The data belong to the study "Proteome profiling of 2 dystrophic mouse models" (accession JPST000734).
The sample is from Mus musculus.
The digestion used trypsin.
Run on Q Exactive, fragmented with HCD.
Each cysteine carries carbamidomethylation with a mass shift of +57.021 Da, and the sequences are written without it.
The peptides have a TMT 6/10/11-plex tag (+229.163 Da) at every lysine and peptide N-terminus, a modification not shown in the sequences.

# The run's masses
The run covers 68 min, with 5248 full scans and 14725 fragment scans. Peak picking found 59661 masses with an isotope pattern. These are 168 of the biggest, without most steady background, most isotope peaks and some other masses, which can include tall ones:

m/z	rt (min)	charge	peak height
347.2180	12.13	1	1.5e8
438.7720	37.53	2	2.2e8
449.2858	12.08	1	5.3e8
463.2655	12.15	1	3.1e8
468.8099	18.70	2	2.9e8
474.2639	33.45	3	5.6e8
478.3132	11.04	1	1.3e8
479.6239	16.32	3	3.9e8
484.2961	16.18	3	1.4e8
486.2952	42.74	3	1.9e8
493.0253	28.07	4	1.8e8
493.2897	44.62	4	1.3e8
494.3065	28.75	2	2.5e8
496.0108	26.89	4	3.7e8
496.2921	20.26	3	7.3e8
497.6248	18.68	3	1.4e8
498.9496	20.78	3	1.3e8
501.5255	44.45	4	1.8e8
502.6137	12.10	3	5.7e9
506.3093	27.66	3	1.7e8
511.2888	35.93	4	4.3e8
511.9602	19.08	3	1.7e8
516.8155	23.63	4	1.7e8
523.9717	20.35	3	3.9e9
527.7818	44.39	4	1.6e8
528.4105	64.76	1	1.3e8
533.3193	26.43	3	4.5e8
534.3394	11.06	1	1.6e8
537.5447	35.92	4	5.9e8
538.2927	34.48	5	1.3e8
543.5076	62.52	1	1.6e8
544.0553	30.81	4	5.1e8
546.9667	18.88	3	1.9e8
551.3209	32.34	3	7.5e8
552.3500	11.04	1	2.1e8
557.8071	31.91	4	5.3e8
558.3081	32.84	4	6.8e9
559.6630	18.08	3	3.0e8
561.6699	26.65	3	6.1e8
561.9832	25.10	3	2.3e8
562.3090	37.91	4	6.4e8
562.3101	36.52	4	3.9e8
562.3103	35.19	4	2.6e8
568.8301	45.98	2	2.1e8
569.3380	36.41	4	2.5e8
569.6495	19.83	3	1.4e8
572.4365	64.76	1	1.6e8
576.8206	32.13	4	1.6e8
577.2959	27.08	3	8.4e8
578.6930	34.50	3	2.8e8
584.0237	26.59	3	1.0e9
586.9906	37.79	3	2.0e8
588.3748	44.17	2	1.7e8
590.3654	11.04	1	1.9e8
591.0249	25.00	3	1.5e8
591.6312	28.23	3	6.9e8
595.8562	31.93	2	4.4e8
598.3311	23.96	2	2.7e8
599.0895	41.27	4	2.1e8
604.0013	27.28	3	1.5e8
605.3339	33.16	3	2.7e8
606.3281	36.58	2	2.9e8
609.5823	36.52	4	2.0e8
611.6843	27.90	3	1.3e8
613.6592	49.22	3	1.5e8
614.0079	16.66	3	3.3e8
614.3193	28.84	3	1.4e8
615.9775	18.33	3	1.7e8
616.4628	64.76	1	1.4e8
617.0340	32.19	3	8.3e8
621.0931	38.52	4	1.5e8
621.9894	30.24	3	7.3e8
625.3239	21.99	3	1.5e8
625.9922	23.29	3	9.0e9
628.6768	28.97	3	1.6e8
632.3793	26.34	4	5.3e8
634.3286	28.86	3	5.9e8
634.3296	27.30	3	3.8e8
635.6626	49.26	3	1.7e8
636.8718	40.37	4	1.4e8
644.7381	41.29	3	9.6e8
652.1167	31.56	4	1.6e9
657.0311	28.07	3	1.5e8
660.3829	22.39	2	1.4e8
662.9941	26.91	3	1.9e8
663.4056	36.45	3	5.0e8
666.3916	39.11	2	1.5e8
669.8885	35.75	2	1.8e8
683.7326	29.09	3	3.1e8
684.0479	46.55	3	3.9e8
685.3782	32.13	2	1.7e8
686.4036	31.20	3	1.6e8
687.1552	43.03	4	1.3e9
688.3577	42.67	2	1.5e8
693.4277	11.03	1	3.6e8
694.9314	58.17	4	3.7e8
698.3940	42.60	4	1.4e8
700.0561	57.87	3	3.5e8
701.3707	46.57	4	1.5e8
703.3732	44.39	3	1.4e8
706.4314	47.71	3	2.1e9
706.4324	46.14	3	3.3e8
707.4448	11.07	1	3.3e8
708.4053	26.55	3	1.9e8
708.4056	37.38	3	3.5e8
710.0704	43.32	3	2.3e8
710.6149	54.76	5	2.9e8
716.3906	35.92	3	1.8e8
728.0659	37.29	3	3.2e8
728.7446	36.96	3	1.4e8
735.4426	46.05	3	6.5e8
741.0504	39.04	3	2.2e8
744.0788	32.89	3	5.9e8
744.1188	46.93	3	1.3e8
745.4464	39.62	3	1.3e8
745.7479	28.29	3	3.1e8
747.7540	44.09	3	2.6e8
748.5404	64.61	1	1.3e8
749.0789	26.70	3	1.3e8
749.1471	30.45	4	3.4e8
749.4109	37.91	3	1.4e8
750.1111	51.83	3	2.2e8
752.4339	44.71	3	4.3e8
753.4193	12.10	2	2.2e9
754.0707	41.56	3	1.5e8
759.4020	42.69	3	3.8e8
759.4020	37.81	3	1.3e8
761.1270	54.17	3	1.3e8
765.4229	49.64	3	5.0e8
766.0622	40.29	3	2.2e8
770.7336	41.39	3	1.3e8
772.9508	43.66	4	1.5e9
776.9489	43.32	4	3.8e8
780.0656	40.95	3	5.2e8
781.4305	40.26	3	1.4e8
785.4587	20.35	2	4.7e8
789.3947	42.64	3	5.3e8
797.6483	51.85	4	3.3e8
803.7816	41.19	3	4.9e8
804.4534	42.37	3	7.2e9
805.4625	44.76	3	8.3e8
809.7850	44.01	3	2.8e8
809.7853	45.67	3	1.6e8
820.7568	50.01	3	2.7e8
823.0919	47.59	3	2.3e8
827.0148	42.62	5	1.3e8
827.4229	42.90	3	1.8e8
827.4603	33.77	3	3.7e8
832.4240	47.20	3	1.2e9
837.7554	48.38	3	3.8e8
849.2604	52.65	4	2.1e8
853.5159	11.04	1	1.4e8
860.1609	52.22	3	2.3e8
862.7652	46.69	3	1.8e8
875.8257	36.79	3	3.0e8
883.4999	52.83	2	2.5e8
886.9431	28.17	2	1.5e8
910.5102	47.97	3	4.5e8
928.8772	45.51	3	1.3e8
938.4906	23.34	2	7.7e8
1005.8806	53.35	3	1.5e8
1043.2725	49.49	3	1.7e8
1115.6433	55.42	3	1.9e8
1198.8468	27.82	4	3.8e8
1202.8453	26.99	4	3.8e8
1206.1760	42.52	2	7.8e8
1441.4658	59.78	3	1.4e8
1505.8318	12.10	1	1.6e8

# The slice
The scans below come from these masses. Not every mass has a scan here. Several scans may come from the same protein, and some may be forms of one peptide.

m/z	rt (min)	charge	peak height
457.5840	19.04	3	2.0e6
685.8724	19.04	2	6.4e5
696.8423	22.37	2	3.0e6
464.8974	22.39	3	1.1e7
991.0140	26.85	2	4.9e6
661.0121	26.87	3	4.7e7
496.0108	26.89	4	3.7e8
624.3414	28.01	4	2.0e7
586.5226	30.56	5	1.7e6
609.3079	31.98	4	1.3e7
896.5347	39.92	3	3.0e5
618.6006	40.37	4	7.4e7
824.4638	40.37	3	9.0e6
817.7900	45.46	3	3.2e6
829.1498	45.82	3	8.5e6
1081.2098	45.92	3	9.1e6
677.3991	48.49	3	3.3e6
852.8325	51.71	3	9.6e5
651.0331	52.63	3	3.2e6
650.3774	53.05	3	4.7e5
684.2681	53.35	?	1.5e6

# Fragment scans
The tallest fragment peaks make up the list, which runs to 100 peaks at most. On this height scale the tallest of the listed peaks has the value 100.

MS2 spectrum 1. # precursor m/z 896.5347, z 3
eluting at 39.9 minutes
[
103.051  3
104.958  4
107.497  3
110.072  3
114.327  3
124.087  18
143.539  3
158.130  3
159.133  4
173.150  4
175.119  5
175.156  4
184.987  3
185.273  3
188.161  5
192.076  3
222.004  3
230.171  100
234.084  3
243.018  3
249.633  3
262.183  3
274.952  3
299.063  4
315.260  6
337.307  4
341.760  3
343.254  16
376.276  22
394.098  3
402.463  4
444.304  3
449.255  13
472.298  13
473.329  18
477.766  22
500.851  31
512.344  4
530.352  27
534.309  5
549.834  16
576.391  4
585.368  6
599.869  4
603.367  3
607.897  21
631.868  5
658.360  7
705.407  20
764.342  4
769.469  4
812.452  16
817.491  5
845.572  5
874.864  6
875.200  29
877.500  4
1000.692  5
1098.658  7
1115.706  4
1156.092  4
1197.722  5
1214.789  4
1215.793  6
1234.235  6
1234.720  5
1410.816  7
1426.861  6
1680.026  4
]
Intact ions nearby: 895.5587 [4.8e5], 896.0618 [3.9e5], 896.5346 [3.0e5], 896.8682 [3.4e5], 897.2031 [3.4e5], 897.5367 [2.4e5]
Proposed peptides:
  IEGEM(+15.99)KVPDVDIKGPK, probability 0.99
Peaks accounted for: 230.171 tag ion, 315.260 a1, 343.254 b1, 376.276 y1, 444.304 y4^2, 472.298 b2, 473.329 y2, 500.851 y5^2, 530.352 y3, 607.897 y7^2, 658.360 b4, 875.200 precursor-CH4SO^3, 1000.692 y5, 1098.658 b6-CH4SO, 1197.722 b7-CH4SO, 1214.789 y7, 1215.793 y7 iso1, 1426.861 y9

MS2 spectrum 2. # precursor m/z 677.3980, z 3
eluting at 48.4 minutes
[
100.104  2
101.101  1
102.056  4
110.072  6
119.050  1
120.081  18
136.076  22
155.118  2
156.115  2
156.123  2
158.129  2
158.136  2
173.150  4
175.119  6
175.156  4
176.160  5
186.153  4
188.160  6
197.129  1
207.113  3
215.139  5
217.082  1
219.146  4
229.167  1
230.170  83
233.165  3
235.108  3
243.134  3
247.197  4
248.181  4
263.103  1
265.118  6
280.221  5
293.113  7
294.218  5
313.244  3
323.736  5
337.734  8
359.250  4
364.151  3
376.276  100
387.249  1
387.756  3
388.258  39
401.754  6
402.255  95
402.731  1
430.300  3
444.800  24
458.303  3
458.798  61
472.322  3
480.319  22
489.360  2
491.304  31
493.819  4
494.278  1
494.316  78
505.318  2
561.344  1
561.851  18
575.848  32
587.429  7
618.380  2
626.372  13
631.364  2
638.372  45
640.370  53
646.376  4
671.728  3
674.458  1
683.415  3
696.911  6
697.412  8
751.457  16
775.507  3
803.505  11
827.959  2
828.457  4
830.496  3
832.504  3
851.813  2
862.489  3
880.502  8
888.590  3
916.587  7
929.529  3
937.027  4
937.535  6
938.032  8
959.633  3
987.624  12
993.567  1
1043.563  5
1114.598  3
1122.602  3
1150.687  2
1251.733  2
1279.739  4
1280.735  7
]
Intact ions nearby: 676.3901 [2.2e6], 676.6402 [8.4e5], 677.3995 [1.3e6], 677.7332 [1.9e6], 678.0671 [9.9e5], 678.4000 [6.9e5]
Proposed peptides:
  KSELAYEIFDK, probability 0.99
Peaks accounted for: 102.056 immonium E, 120.081 immonium F, 136.076 immonium Y, 207.113 int. AY-CO, 215.139 int. EL-CO, 217.082 int. SE, 230.170 tag ion, 235.108 int. AY, 243.134 int. EL, 263.103 int. FD, 265.118 int. YE-CO, 293.113 int. YE, 294.218 b1^2, 337.734 b2^2, 359.250 y1-NH3, 364.151 int. AYE, 376.276 y1, 402.255 b3^2, 458.798 b4^2, 491.304 y2, 494.316 b5^2, 575.848 b6^2, 587.429 b1, 631.364 b7-H2O^2, 638.372 y3, 640.370 b7^2, 671.728 precursor-NH3^3, 674.458 b2, 696.911 b8^2, 697.412 b8^2 iso1, 751.457 y4, 775.507 a3, 803.505 b3, 827.959 b10^2, 828.457 b10^2 iso1, 862.489 y5-H2O, 880.502 y5, 888.590 a4, 916.587 b4, 959.633 a5, 987.624 b5, 1043.563 y6, 1114.598 y7, 1150.687 b6, 1251.733 a7, 1279.739 b7

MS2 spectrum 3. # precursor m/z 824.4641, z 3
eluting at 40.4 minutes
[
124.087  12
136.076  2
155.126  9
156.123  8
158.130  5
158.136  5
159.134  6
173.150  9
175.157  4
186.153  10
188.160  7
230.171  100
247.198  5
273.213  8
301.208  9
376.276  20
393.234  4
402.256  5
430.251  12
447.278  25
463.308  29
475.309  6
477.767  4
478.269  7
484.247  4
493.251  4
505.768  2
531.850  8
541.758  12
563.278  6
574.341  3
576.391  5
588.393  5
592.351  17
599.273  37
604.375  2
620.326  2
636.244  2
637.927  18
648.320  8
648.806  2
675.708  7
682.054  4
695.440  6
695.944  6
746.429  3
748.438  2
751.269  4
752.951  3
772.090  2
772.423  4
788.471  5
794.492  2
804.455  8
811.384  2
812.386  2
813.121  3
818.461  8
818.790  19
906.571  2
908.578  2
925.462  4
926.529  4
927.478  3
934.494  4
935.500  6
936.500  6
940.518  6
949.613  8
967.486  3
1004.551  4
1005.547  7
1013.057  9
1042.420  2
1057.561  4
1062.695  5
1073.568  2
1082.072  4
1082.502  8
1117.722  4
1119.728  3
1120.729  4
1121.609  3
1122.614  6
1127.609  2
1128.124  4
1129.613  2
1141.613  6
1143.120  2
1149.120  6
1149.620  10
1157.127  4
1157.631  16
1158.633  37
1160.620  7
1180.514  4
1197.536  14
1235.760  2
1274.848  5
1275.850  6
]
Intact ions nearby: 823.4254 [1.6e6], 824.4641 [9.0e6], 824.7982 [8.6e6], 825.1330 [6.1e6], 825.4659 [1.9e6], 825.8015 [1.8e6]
Proposed peptides:
  AEW(+31.99)YRDDVLLKESK, probability 0.90
Peaks accounted for: 136.076 immonium Y, 230.171 tag ion, 273.213 a1, 301.208 b1, 376.276 y1, 402.256 a2, 430.251 b2, 463.308 y2, 475.309 y4^2, 484.247 b5^2, 531.850 y5^2, 541.758 b6^2, 574.341 y3-H2O, 588.393 y6^2, 592.351 y3, 599.273 b7^2, 620.326 a3, 637.927 y7^2, 648.320 b3, 648.806 b8^2, 695.440 y8^2, 695.944 y8^2 iso1, 752.951 y9^2, 811.384 b4, 812.386 b4 iso1, 818.461 precursor-H2O^3, 818.790 precursor-NH3^3, 940.518 b11^2, 949.613 y4, 967.486 b5, 1013.057 y12-NH3^2, 1062.695 y5, 1082.502 b6, 1180.514 b7-NH3, 1197.536 b7, 1274.848 y7, 1275.850 y7 iso1

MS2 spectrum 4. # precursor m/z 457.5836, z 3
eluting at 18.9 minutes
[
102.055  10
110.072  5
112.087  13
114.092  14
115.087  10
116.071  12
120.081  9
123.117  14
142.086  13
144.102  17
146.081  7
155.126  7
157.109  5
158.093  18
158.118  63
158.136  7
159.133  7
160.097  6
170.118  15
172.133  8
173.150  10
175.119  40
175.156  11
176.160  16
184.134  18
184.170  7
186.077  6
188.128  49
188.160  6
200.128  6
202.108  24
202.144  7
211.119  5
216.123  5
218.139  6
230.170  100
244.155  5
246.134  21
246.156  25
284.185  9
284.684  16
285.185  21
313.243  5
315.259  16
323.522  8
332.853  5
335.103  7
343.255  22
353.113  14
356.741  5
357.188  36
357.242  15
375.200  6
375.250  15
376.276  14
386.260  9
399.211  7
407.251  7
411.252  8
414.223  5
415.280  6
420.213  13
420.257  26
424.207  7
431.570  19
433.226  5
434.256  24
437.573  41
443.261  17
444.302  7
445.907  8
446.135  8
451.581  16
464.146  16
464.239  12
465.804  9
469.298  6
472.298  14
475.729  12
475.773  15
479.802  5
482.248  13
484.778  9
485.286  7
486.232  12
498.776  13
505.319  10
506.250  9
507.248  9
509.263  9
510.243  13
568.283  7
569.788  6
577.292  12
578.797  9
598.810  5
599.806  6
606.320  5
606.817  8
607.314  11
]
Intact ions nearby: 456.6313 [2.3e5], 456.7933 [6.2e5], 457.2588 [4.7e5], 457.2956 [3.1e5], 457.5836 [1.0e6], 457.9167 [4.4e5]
Proposed peptides:
  LEKEEAR + a calcium ion in place of two protons (+37.947 Da) (site open), probability 0.90
Peaks accounted for: 102.055 immonium E, 112.087 immonium R-NH3, 157.109 y1-H2O, 158.093 y1-NH3, 175.119 y1, 230.170 tag ion, 246.156 y2, 315.259 a1, 343.255 b1, 357.188 y3-H2O, 375.200 y3, 415.280 b3^2, 444.302 a2, 451.581 precursor-H2O^3, 472.298 b2, 498.776 b4^2, 598.810 b6^2

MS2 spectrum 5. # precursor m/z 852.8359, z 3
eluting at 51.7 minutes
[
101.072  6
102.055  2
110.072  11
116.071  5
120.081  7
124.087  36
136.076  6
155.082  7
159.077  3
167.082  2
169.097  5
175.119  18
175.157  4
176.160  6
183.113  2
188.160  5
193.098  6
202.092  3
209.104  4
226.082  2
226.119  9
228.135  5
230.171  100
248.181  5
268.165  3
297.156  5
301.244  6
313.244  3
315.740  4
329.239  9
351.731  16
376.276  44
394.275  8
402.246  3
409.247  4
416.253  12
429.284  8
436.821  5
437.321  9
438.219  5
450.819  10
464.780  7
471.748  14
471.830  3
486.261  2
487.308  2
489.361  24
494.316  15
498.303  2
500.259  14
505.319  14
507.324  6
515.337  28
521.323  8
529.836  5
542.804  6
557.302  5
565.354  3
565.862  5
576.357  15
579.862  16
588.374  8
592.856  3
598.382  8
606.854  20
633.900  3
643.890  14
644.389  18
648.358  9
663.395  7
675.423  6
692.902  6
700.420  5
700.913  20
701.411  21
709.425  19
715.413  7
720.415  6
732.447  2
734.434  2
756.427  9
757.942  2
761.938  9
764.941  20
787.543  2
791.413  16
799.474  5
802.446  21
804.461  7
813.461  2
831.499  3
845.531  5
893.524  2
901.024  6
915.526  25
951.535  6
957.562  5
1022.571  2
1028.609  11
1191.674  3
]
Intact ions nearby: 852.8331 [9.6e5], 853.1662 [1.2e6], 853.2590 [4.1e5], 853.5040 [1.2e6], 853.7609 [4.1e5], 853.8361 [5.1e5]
Proposed peptides:
  VKTLEEQNQLLSAELGGLR, probability 0.99
Peaks accounted for: 101.072 immonium Q, 102.055 immonium E, 175.119 y1, 228.135 int. LGG, 230.171 tag ion, 301.244 a1, 329.239 b1, 394.275 b3^2, 402.246 y4, 450.819 b4^2, 498.303 y5-NH3, 579.862 b6^2, 643.890 b7^2, 644.389 b7^2 iso1, 700.913 b8^2, 701.411 b8^2 iso1, 715.413 y7, 756.427 b9-NH3^2, 764.941 b9^2, 787.543 b3, 802.446 y8, 915.526 y9, 1028.609 y10

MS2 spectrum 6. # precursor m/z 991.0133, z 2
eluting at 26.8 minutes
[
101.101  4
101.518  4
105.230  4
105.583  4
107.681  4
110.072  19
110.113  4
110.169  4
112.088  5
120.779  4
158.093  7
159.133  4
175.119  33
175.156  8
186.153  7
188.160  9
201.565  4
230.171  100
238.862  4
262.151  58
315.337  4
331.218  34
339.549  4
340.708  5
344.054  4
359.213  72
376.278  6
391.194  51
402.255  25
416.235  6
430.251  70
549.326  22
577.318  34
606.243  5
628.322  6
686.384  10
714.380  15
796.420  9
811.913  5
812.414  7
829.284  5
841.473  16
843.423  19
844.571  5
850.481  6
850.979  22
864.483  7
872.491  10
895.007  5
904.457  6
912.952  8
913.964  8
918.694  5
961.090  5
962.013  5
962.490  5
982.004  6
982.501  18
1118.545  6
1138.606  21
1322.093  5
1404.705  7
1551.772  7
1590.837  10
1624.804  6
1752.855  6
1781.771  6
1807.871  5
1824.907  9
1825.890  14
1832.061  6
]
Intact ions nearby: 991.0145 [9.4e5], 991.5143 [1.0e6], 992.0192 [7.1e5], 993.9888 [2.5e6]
Proposed peptides:
  EAFHEFQKDESR, probability 0.99
Peaks accounted for: 110.072 immonium H, 112.088 immonium R-NH3, 158.093 y1-NH3, 175.119 y1, 230.171 tag ion, 262.151 y2, 331.218 a1, 359.213 b1, 391.194 y3, 402.255 a2, 430.251 b2, 549.326 a3, 577.318 b3, 686.384 a4, 714.380 b4, 811.913 y11^2, 812.414 y11^2 iso1, 843.423 b5, 982.004 precursor-H2O^2, 982.501 precursor-NH3^2, 1118.545 b7, 1138.606 y7, 1404.705 y9, 1551.772 y10, 1590.837 b9

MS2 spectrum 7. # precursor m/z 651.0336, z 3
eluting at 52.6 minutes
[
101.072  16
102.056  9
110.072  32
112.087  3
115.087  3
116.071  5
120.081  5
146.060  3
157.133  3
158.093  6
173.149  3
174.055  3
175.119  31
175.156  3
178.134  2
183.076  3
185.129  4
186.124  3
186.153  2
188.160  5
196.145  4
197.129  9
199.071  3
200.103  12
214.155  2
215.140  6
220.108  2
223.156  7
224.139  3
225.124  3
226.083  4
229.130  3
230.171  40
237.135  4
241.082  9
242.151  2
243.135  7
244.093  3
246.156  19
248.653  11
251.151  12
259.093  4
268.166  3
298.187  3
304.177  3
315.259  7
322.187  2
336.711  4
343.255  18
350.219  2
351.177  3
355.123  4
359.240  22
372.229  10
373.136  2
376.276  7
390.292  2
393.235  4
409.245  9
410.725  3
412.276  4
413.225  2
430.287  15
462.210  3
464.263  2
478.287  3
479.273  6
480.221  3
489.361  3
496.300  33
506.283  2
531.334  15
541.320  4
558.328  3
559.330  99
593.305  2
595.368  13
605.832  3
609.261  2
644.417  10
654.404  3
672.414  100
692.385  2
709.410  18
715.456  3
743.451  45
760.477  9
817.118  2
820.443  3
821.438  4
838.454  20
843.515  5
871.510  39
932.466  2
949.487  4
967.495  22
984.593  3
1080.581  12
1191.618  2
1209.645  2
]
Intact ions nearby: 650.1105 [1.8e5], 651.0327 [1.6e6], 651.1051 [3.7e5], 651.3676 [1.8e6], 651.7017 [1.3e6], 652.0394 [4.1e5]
Proposed peptides:
  LSELAQLEENVHLAR, probability 0.99
Peaks accounted for: 101.072 immonium Q, 102.056 immonium E, 110.072 immonium H, 112.087 immonium R-NH3, 157.133 int. LA-CO, 158.093 y1-NH3, 175.119 y1, 185.129 int. LA, 200.103 int. AQ, 214.155 int. QL-CO, 215.140 int. EL-CO, 223.156 int. HL-CO, 225.124 int. EL-H2O, 226.083 int. EN-H2O, 229.130 y2-NH3, 230.171 tag ion, 237.135 int. VH, 241.082 int. EE-H2O, 242.151 int. QL, 243.135 int. EL, 244.093 int. EN, 246.156 y2, 248.653 y4^2, 251.151 int. HL, 259.093 int. EE, 298.187 y5^2, 315.259 a1, 322.187 int. HLA, 343.255 b1, 350.219 int. VHL, 351.177 int. NVH, 355.123 int. EEN-H2O, 359.240 y3, 373.136 int. EEN, 410.725 y7-H2O^2, 412.276 b2-H2O, 430.287 b2, 464.263 int. NVHL, 478.287 y4-H2O, 479.273 y4-NH3, 480.221 int. ENVH, 496.300 y4, 531.334 a3, 541.320 b3-H2O, 559.330 b3, 595.368 y5, 644.417 a4, 654.404 b4-H2O, 672.414 b4, 692.385 y6-NH3, 709.410 y6, 715.456 a5, 743.451 b5, 820.443 y7-H2O, 838.454 y7, 843.515 a6, 871.510 b6, 949.487 y8-H2O, 967.495 y8, 984.593 b7, 1080.581 y9, 1191.618 y10-NH3

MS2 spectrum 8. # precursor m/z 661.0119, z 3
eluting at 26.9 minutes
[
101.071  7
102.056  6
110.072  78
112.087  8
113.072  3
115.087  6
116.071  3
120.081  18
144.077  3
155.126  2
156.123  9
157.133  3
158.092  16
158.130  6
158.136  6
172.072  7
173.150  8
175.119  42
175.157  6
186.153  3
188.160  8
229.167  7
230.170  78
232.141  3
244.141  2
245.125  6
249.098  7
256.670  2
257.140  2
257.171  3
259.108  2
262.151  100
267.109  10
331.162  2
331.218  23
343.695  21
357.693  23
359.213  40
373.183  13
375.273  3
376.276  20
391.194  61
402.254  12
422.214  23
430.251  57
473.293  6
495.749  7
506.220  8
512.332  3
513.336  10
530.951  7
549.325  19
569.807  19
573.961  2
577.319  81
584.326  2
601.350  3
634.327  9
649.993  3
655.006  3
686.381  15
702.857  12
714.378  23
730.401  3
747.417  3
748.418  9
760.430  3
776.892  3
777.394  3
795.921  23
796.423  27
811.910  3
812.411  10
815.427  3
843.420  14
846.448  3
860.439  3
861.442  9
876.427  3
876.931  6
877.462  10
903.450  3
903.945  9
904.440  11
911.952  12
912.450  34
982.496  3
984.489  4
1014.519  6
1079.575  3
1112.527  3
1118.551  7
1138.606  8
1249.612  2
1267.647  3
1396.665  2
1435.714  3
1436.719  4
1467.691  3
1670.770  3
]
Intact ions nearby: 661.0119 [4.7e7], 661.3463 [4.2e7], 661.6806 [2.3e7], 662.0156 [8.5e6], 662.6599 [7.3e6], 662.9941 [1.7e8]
The same neutral mass as scan 6, in a different charge state and at about the same time. The peaks in common include scan 6's b4, b5, b7, y1, y2, y3, y7 and y11^2.
Proposed peptides:
  EAFHEFQKDESR, probability 0.99
Peaks accounted for: 101.071 immonium Q, 102.056 immonium E, 110.072 immonium H, 112.087 immonium R-NH3, 120.081 immonium F, 158.092 y1-NH3, 175.119 y1, 230.170 tag ion, 244.141 y2-H2O, 245.125 y2-NH3, 249.098 int. HE-H2O, 262.151 y2, 267.109 int. HE, 331.218 a1, 357.693 b4^2, 359.213 b1, 373.183 y3-H2O, 391.194 y3, 402.254 a2, 422.214 b5^2, 430.251 b2, 473.293 int. KD, 495.749 b6^2, 506.220 y4, 549.325 a3, 569.807 y7^2, 577.319 b3, 601.350 int. QKD, 634.327 y8^2, 655.006 precursor-H2O^3, 686.381 a4, 702.857 y9^2, 714.378 b4, 748.418 int. FQKD, 795.921 b9^2, 796.423 b9^2 iso1, 811.910 y11^2, 815.427 a5, 843.420 b5, 846.448 y5-NH3, 860.439 b10^2, 1118.551 b7, 1138.606 y7, 1267.647 y8

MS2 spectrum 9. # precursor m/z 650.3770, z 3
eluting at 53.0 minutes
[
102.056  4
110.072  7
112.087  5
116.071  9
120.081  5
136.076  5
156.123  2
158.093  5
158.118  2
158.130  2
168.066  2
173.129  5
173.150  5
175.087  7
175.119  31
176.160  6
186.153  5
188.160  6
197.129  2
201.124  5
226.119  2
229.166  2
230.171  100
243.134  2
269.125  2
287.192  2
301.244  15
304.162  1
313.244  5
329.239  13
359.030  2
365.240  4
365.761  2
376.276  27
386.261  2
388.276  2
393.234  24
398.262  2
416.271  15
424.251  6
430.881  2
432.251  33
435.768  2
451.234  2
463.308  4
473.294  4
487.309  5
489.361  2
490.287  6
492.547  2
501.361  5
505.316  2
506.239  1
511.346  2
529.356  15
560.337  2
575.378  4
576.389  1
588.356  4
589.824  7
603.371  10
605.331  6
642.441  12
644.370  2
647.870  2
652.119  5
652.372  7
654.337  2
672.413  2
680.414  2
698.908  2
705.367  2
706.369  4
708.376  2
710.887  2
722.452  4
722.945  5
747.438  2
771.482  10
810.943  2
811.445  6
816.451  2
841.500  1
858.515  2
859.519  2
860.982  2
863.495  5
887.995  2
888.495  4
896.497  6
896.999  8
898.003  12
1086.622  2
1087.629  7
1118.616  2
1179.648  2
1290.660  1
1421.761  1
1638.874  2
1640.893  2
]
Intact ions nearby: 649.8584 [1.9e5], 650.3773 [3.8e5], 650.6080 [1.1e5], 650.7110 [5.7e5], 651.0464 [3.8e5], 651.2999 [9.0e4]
Proposed peptides:
  VSILESLDKW(+15.99)ER, probability 0.90
Peaks accounted for: 102.056 immonium E, 112.087 immonium R-NH3, 158.093 y1-NH3, 175.119 y1, 230.171 tag ion, 301.244 a1, 304.162 y2, 329.239 b1, 388.276 a2, 398.262 b2-H2O, 416.271 b2, 432.251 y4^2, 501.361 a3, 506.239 y3, 511.346 b3-H2O, 529.356 b3, 589.824 y7^2, 642.441 b4, 644.370 precursor-H2O^3, 710.887 y9^2, 722.452 b9^2, 771.482 b5, 810.943 y11^2, 858.515 b6, 859.519 b6 iso1, 863.495 y4, 1086.622 b8, 1290.660 y8-NH3

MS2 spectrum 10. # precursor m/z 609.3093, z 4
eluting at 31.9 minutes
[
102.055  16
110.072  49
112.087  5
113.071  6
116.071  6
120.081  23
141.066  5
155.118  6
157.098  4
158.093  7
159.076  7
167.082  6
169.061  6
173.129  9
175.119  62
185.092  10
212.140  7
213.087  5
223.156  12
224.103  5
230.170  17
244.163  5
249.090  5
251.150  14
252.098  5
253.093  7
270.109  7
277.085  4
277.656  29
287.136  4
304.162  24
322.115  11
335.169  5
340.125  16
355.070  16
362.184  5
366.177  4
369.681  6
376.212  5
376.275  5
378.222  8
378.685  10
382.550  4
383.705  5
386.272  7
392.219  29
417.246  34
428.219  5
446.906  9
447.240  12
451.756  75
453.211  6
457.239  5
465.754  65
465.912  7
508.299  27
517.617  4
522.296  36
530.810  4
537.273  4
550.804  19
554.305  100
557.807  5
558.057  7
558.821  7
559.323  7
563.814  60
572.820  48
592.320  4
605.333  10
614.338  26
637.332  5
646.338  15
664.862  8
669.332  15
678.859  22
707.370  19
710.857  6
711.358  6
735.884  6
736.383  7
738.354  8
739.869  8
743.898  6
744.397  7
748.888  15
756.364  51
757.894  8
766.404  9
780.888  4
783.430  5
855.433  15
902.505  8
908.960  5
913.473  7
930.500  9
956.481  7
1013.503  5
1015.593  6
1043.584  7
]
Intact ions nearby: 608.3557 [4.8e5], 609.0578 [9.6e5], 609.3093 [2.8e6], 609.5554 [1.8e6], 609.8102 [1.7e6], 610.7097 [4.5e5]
Proposed peptides:
  REGPNFITM(+15.99)EGTVSDHIER picked at isotope +1, probability 0.99
Peaks accounted for: 102.055 immonium E, 110.072 immonium H, 112.087 immonium R-NH3, 120.081 immonium F, 141.066 int. GT-H2O, 158.093 y1-NH3, 159.076 int. GT, 175.119 y1, 223.156 int. HI-CO, 230.170 tag ion, 249.090 int. TM(+15.99), 251.150 int. HI, 253.093 int. DH, 277.085 int. M(+15.99)E, 277.656 y4^2, 287.136 y2-NH3, 304.162 y2, 322.115 int. SDH-H2O, 335.169 y5^2, 340.125 int. SDH, 366.177 int. DHI, 369.681 y6-H2O^2, 378.685 y6^2, 383.705 b5-NH3^2, 386.272 b1, 392.219 b5^2, 417.246 y3, 428.219 y7^2, 453.211 int. SDHI, 457.239 b6-NH3^2, 465.754 b6^2, 522.296 b7^2, 537.273 y4-NH3, 554.305 y4, 563.814 b8-H2O^2, 572.820 b8^2, 637.332 b9-H2O^2, 646.338 b9^2, 669.332 y5, 710.857 b10^2, 711.358 b10^2 iso1, 738.354 y6-H2O, 756.364 y6, 766.404 b5-NH3, 780.888 b12-H2O^2, 783.430 b5, 855.433 y7, 902.505 a6, 913.473 b6-NH3, 930.500 b6, 956.481 y8, 1013.503 y9, 1015.593 a7, 1043.584 b7

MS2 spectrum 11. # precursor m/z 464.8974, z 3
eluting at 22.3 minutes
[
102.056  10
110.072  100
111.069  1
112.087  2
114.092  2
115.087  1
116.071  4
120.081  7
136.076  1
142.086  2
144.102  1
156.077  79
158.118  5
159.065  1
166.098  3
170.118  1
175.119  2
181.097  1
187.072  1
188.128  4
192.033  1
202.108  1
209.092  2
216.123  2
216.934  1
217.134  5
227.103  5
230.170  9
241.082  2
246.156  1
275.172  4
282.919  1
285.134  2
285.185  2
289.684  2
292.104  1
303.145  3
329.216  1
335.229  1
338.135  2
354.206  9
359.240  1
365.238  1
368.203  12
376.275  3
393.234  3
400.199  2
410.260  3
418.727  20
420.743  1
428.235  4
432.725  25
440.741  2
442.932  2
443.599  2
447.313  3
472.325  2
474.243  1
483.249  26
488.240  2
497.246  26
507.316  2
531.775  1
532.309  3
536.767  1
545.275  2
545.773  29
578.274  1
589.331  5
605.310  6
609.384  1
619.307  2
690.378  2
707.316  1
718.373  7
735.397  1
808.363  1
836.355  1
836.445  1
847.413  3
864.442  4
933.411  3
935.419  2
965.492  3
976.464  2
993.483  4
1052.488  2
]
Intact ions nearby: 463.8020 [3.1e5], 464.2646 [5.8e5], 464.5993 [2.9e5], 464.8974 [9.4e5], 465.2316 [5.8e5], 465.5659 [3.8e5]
Proposed peptides:
  YRGEEEPFH, probability 0.99
Peaks accounted for: 102.056 immonium E, 110.072 immonium H, 112.087 immonium R-NH3, 120.081 immonium F, 136.076 immonium Y, 156.077 y1, 187.072 int. GE, 209.092 int. EP-H2O, 227.103 int. EP, 230.170 tag ion, 275.172 b2^2, 285.134 y2-H2O, 303.145 y2, 365.238 a1, 368.203 b4^2, 393.234 b1, 400.199 y3, 432.725 b5^2, 488.240 b6-H2O^2, 497.246 b6^2, 532.309 b2-NH3, 536.767 b7-H2O^2, 545.773 b7^2, 589.331 b3-NH3, 619.307 b8^2, 718.373 b4-NH3, 735.397 b4, 836.445 a5, 847.413 b5-NH3, 864.442 b5, 965.492 a6, 976.464 b6-NH3, 993.483 b6

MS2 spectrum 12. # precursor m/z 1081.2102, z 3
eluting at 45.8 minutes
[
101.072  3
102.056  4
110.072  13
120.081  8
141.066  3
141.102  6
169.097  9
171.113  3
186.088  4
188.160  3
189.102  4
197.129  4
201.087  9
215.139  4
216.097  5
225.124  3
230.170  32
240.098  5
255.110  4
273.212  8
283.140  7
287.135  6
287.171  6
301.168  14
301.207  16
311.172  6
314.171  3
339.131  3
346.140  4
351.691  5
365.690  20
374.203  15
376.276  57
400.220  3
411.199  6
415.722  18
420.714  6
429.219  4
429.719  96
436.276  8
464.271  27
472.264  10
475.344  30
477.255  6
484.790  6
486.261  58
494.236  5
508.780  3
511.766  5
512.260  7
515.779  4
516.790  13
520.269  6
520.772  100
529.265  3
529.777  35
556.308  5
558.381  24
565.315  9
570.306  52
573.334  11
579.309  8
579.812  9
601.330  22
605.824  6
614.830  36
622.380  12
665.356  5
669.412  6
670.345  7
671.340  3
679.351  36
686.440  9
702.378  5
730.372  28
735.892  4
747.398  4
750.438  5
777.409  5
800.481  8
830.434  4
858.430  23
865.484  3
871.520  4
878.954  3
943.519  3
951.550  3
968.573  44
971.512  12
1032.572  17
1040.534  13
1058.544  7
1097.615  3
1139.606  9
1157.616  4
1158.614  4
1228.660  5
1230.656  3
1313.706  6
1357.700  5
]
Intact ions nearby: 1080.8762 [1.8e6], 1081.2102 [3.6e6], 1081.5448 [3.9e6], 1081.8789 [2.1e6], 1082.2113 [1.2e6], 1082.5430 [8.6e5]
Proposed peptides: not identified

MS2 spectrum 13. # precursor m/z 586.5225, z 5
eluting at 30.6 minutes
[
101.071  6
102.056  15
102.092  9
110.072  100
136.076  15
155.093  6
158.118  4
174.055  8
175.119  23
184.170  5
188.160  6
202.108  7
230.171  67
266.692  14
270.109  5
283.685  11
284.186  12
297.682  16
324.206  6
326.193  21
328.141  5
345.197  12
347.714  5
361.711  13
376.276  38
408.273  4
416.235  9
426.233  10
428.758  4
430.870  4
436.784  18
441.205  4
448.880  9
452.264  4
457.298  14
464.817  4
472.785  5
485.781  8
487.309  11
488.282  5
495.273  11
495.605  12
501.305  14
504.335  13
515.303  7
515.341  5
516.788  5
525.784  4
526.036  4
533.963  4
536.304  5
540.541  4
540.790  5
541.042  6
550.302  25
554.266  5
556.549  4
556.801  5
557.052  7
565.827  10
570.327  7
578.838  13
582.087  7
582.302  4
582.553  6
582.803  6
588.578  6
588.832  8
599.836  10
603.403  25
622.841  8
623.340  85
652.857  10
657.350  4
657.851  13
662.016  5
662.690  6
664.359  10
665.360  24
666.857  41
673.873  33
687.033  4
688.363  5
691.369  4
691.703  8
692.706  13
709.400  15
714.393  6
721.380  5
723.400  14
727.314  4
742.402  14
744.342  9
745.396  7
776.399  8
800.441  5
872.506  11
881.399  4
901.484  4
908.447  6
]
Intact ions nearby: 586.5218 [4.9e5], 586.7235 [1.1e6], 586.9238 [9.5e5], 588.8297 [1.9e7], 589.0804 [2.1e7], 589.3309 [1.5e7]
Proposed peptides:
  DAVKEEDSLHW(+3.99)QRPGDVQK, probability 0.90
Peaks accounted for: 101.071 immonium Q, 102.056 immonium E, 110.072 immonium H, 230.171 tag ion, 270.109 int. PGD, 328.141 int. HW(+3.99), 345.197 b1, 376.276 y1, 416.235 b2, 436.784 b4^2, 487.309 a3, 495.273 y10^3, 495.605 y10^3 iso1, 501.305 b5^2, 504.335 y2, 515.303 b3, 565.827 b6^2, 570.327 y8-NH3^2, 578.838 y8^2, 603.403 y3, 623.340 b7^2, 657.851 b8-H2O^2, 665.360 y9-NH3^2, 666.857 b8^2, 673.873 y9^2, 714.393 b9-H2O^2, 723.400 b9^2, 742.402 y10^2, 872.506 y6

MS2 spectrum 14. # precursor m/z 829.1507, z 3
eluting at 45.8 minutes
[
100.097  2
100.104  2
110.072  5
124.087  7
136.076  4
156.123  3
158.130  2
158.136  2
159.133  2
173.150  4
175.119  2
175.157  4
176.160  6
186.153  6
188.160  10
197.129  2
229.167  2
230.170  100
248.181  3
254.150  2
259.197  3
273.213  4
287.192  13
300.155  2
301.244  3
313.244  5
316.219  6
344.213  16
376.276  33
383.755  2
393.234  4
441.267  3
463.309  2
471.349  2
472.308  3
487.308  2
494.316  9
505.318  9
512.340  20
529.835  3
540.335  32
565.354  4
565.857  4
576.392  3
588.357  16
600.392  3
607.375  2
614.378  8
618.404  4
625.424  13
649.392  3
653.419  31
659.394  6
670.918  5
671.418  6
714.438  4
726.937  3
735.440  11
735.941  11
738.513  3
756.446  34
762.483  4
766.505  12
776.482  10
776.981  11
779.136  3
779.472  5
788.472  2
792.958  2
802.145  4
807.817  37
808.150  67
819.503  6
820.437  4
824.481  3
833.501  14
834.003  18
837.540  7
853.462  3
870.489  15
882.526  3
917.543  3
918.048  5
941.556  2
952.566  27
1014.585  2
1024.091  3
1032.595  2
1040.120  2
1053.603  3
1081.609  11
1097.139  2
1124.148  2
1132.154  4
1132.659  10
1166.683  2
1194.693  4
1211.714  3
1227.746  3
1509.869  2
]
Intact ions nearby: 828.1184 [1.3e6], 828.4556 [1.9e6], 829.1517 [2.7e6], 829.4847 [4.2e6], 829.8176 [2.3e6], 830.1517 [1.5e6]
Proposed peptides:
  GGPVILADEIKNPAM(+15.99)EK, probability 0.99
Peaks accounted for: 230.170 tag ion, 254.150 int. GPV, 259.197 a1, 287.192 b1, 300.155 int. LAD, 316.219 a2, 344.213 b2, 376.276 y1, 441.267 b3, 487.308 y2-H2O, 505.318 y2, 512.340 a4, 540.335 b4, 588.357 y3-CH4SO, 600.392 int. EIK, 625.424 a5, 653.419 b5, 659.394 y4-CH4SO, 714.438 int. EIKN, 738.513 a6, 756.446 y5-CH4SO, 766.505 b6, 776.482 b11^2, 776.981 b11^2 iso1, 807.817 precursor-CH4SO^3, 808.150 precursor-CH4SO^3 iso1, 820.437 y5, 833.501 b12^2, 834.003 b12^2 iso1, 837.540 b7, 870.489 y6-CH4SO, 917.543 b14^2, 918.048 b14^2 iso1, 952.566 b8, 1014.585 y14-NH3^2, 1081.609 b9, 1194.693 b10, 1227.746 y7-CH4SO

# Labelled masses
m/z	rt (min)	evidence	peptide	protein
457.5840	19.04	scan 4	LEKEEAR with a calcium ion in place of two protons (+37.947 Da) (unlocalised)	Prkar1a
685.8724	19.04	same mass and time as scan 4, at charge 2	LEKEEAR, carrying a calcium ion in place of two protons (+37.947 Da) at an undetermined site	Prkar1a
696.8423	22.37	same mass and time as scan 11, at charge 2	YRGEEEPFH	Myom2
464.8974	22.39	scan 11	YRGEEEPFH	Myom2
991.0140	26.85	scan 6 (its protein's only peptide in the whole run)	EAFHEFQKDESR	Phkb (rests on one peptide)
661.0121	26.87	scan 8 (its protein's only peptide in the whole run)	EAFHEFQKDESR	Phkb (rests on one peptide)
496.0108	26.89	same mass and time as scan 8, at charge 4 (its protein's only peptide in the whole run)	EAFHEFQKDESR	Phkb (rests on one peptide)
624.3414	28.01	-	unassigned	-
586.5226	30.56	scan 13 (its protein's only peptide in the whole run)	DAVKEEDSLHW(+3.99)QRPGDVQK	Pzp (rests on one peptide)
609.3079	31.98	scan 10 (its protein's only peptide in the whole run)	REGPNFITM(+15.99)EGTVSDHIER picked at isotope +1	Phkb (rests on one peptide)
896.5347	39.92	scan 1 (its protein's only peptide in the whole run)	IEGEM(+15.99)KVPDVDIKGPK	Ahnak (rests on one peptide)
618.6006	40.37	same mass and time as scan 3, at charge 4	AEW(+31.99)YRDDVLLKESK	Myom2
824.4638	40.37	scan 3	AEW(+31.99)YRDDVLLKESK	Myom2
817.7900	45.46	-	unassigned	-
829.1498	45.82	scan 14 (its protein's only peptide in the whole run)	GGPVILADEIKNPAM(+15.99)EK	Arfip1 (rests on one peptide)
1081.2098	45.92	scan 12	unassigned	-
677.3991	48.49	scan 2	KSELAYEIFDK	Myom2
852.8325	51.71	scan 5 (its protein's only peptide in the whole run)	VKTLEEQNQLLSAELGGLR	Nes (rests on one peptide)
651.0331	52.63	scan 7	LSELAQLEENVHLAR	Myom2
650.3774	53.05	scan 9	VSILESLDKW(+15.99)ER	Prkar1a
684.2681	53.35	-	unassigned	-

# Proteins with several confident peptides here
- Scans 2, 3, 7 and 11: 4 peptides of Myomesin 2 (Myom2, Q14BI5). These scans cover residues 105-119, 249-257, 314-327 and 1019-1029 of its 1463 residues.
- Scans 4 and 9: 2 peptides of cAMP-dependent protein kinase type I-alpha regulatory subunit (Prkar1a, Q9DBC7). These scans cover residues 57-63 and 253-264 of its 381 residues.
- Scans 6, 8 and 10: 2 peptides of Phosphorylase b kinase regulatory subunit beta (Phkb, Q7TSH2). These scans cover residues 742-760 and 1022-1033 of its 1085 residues.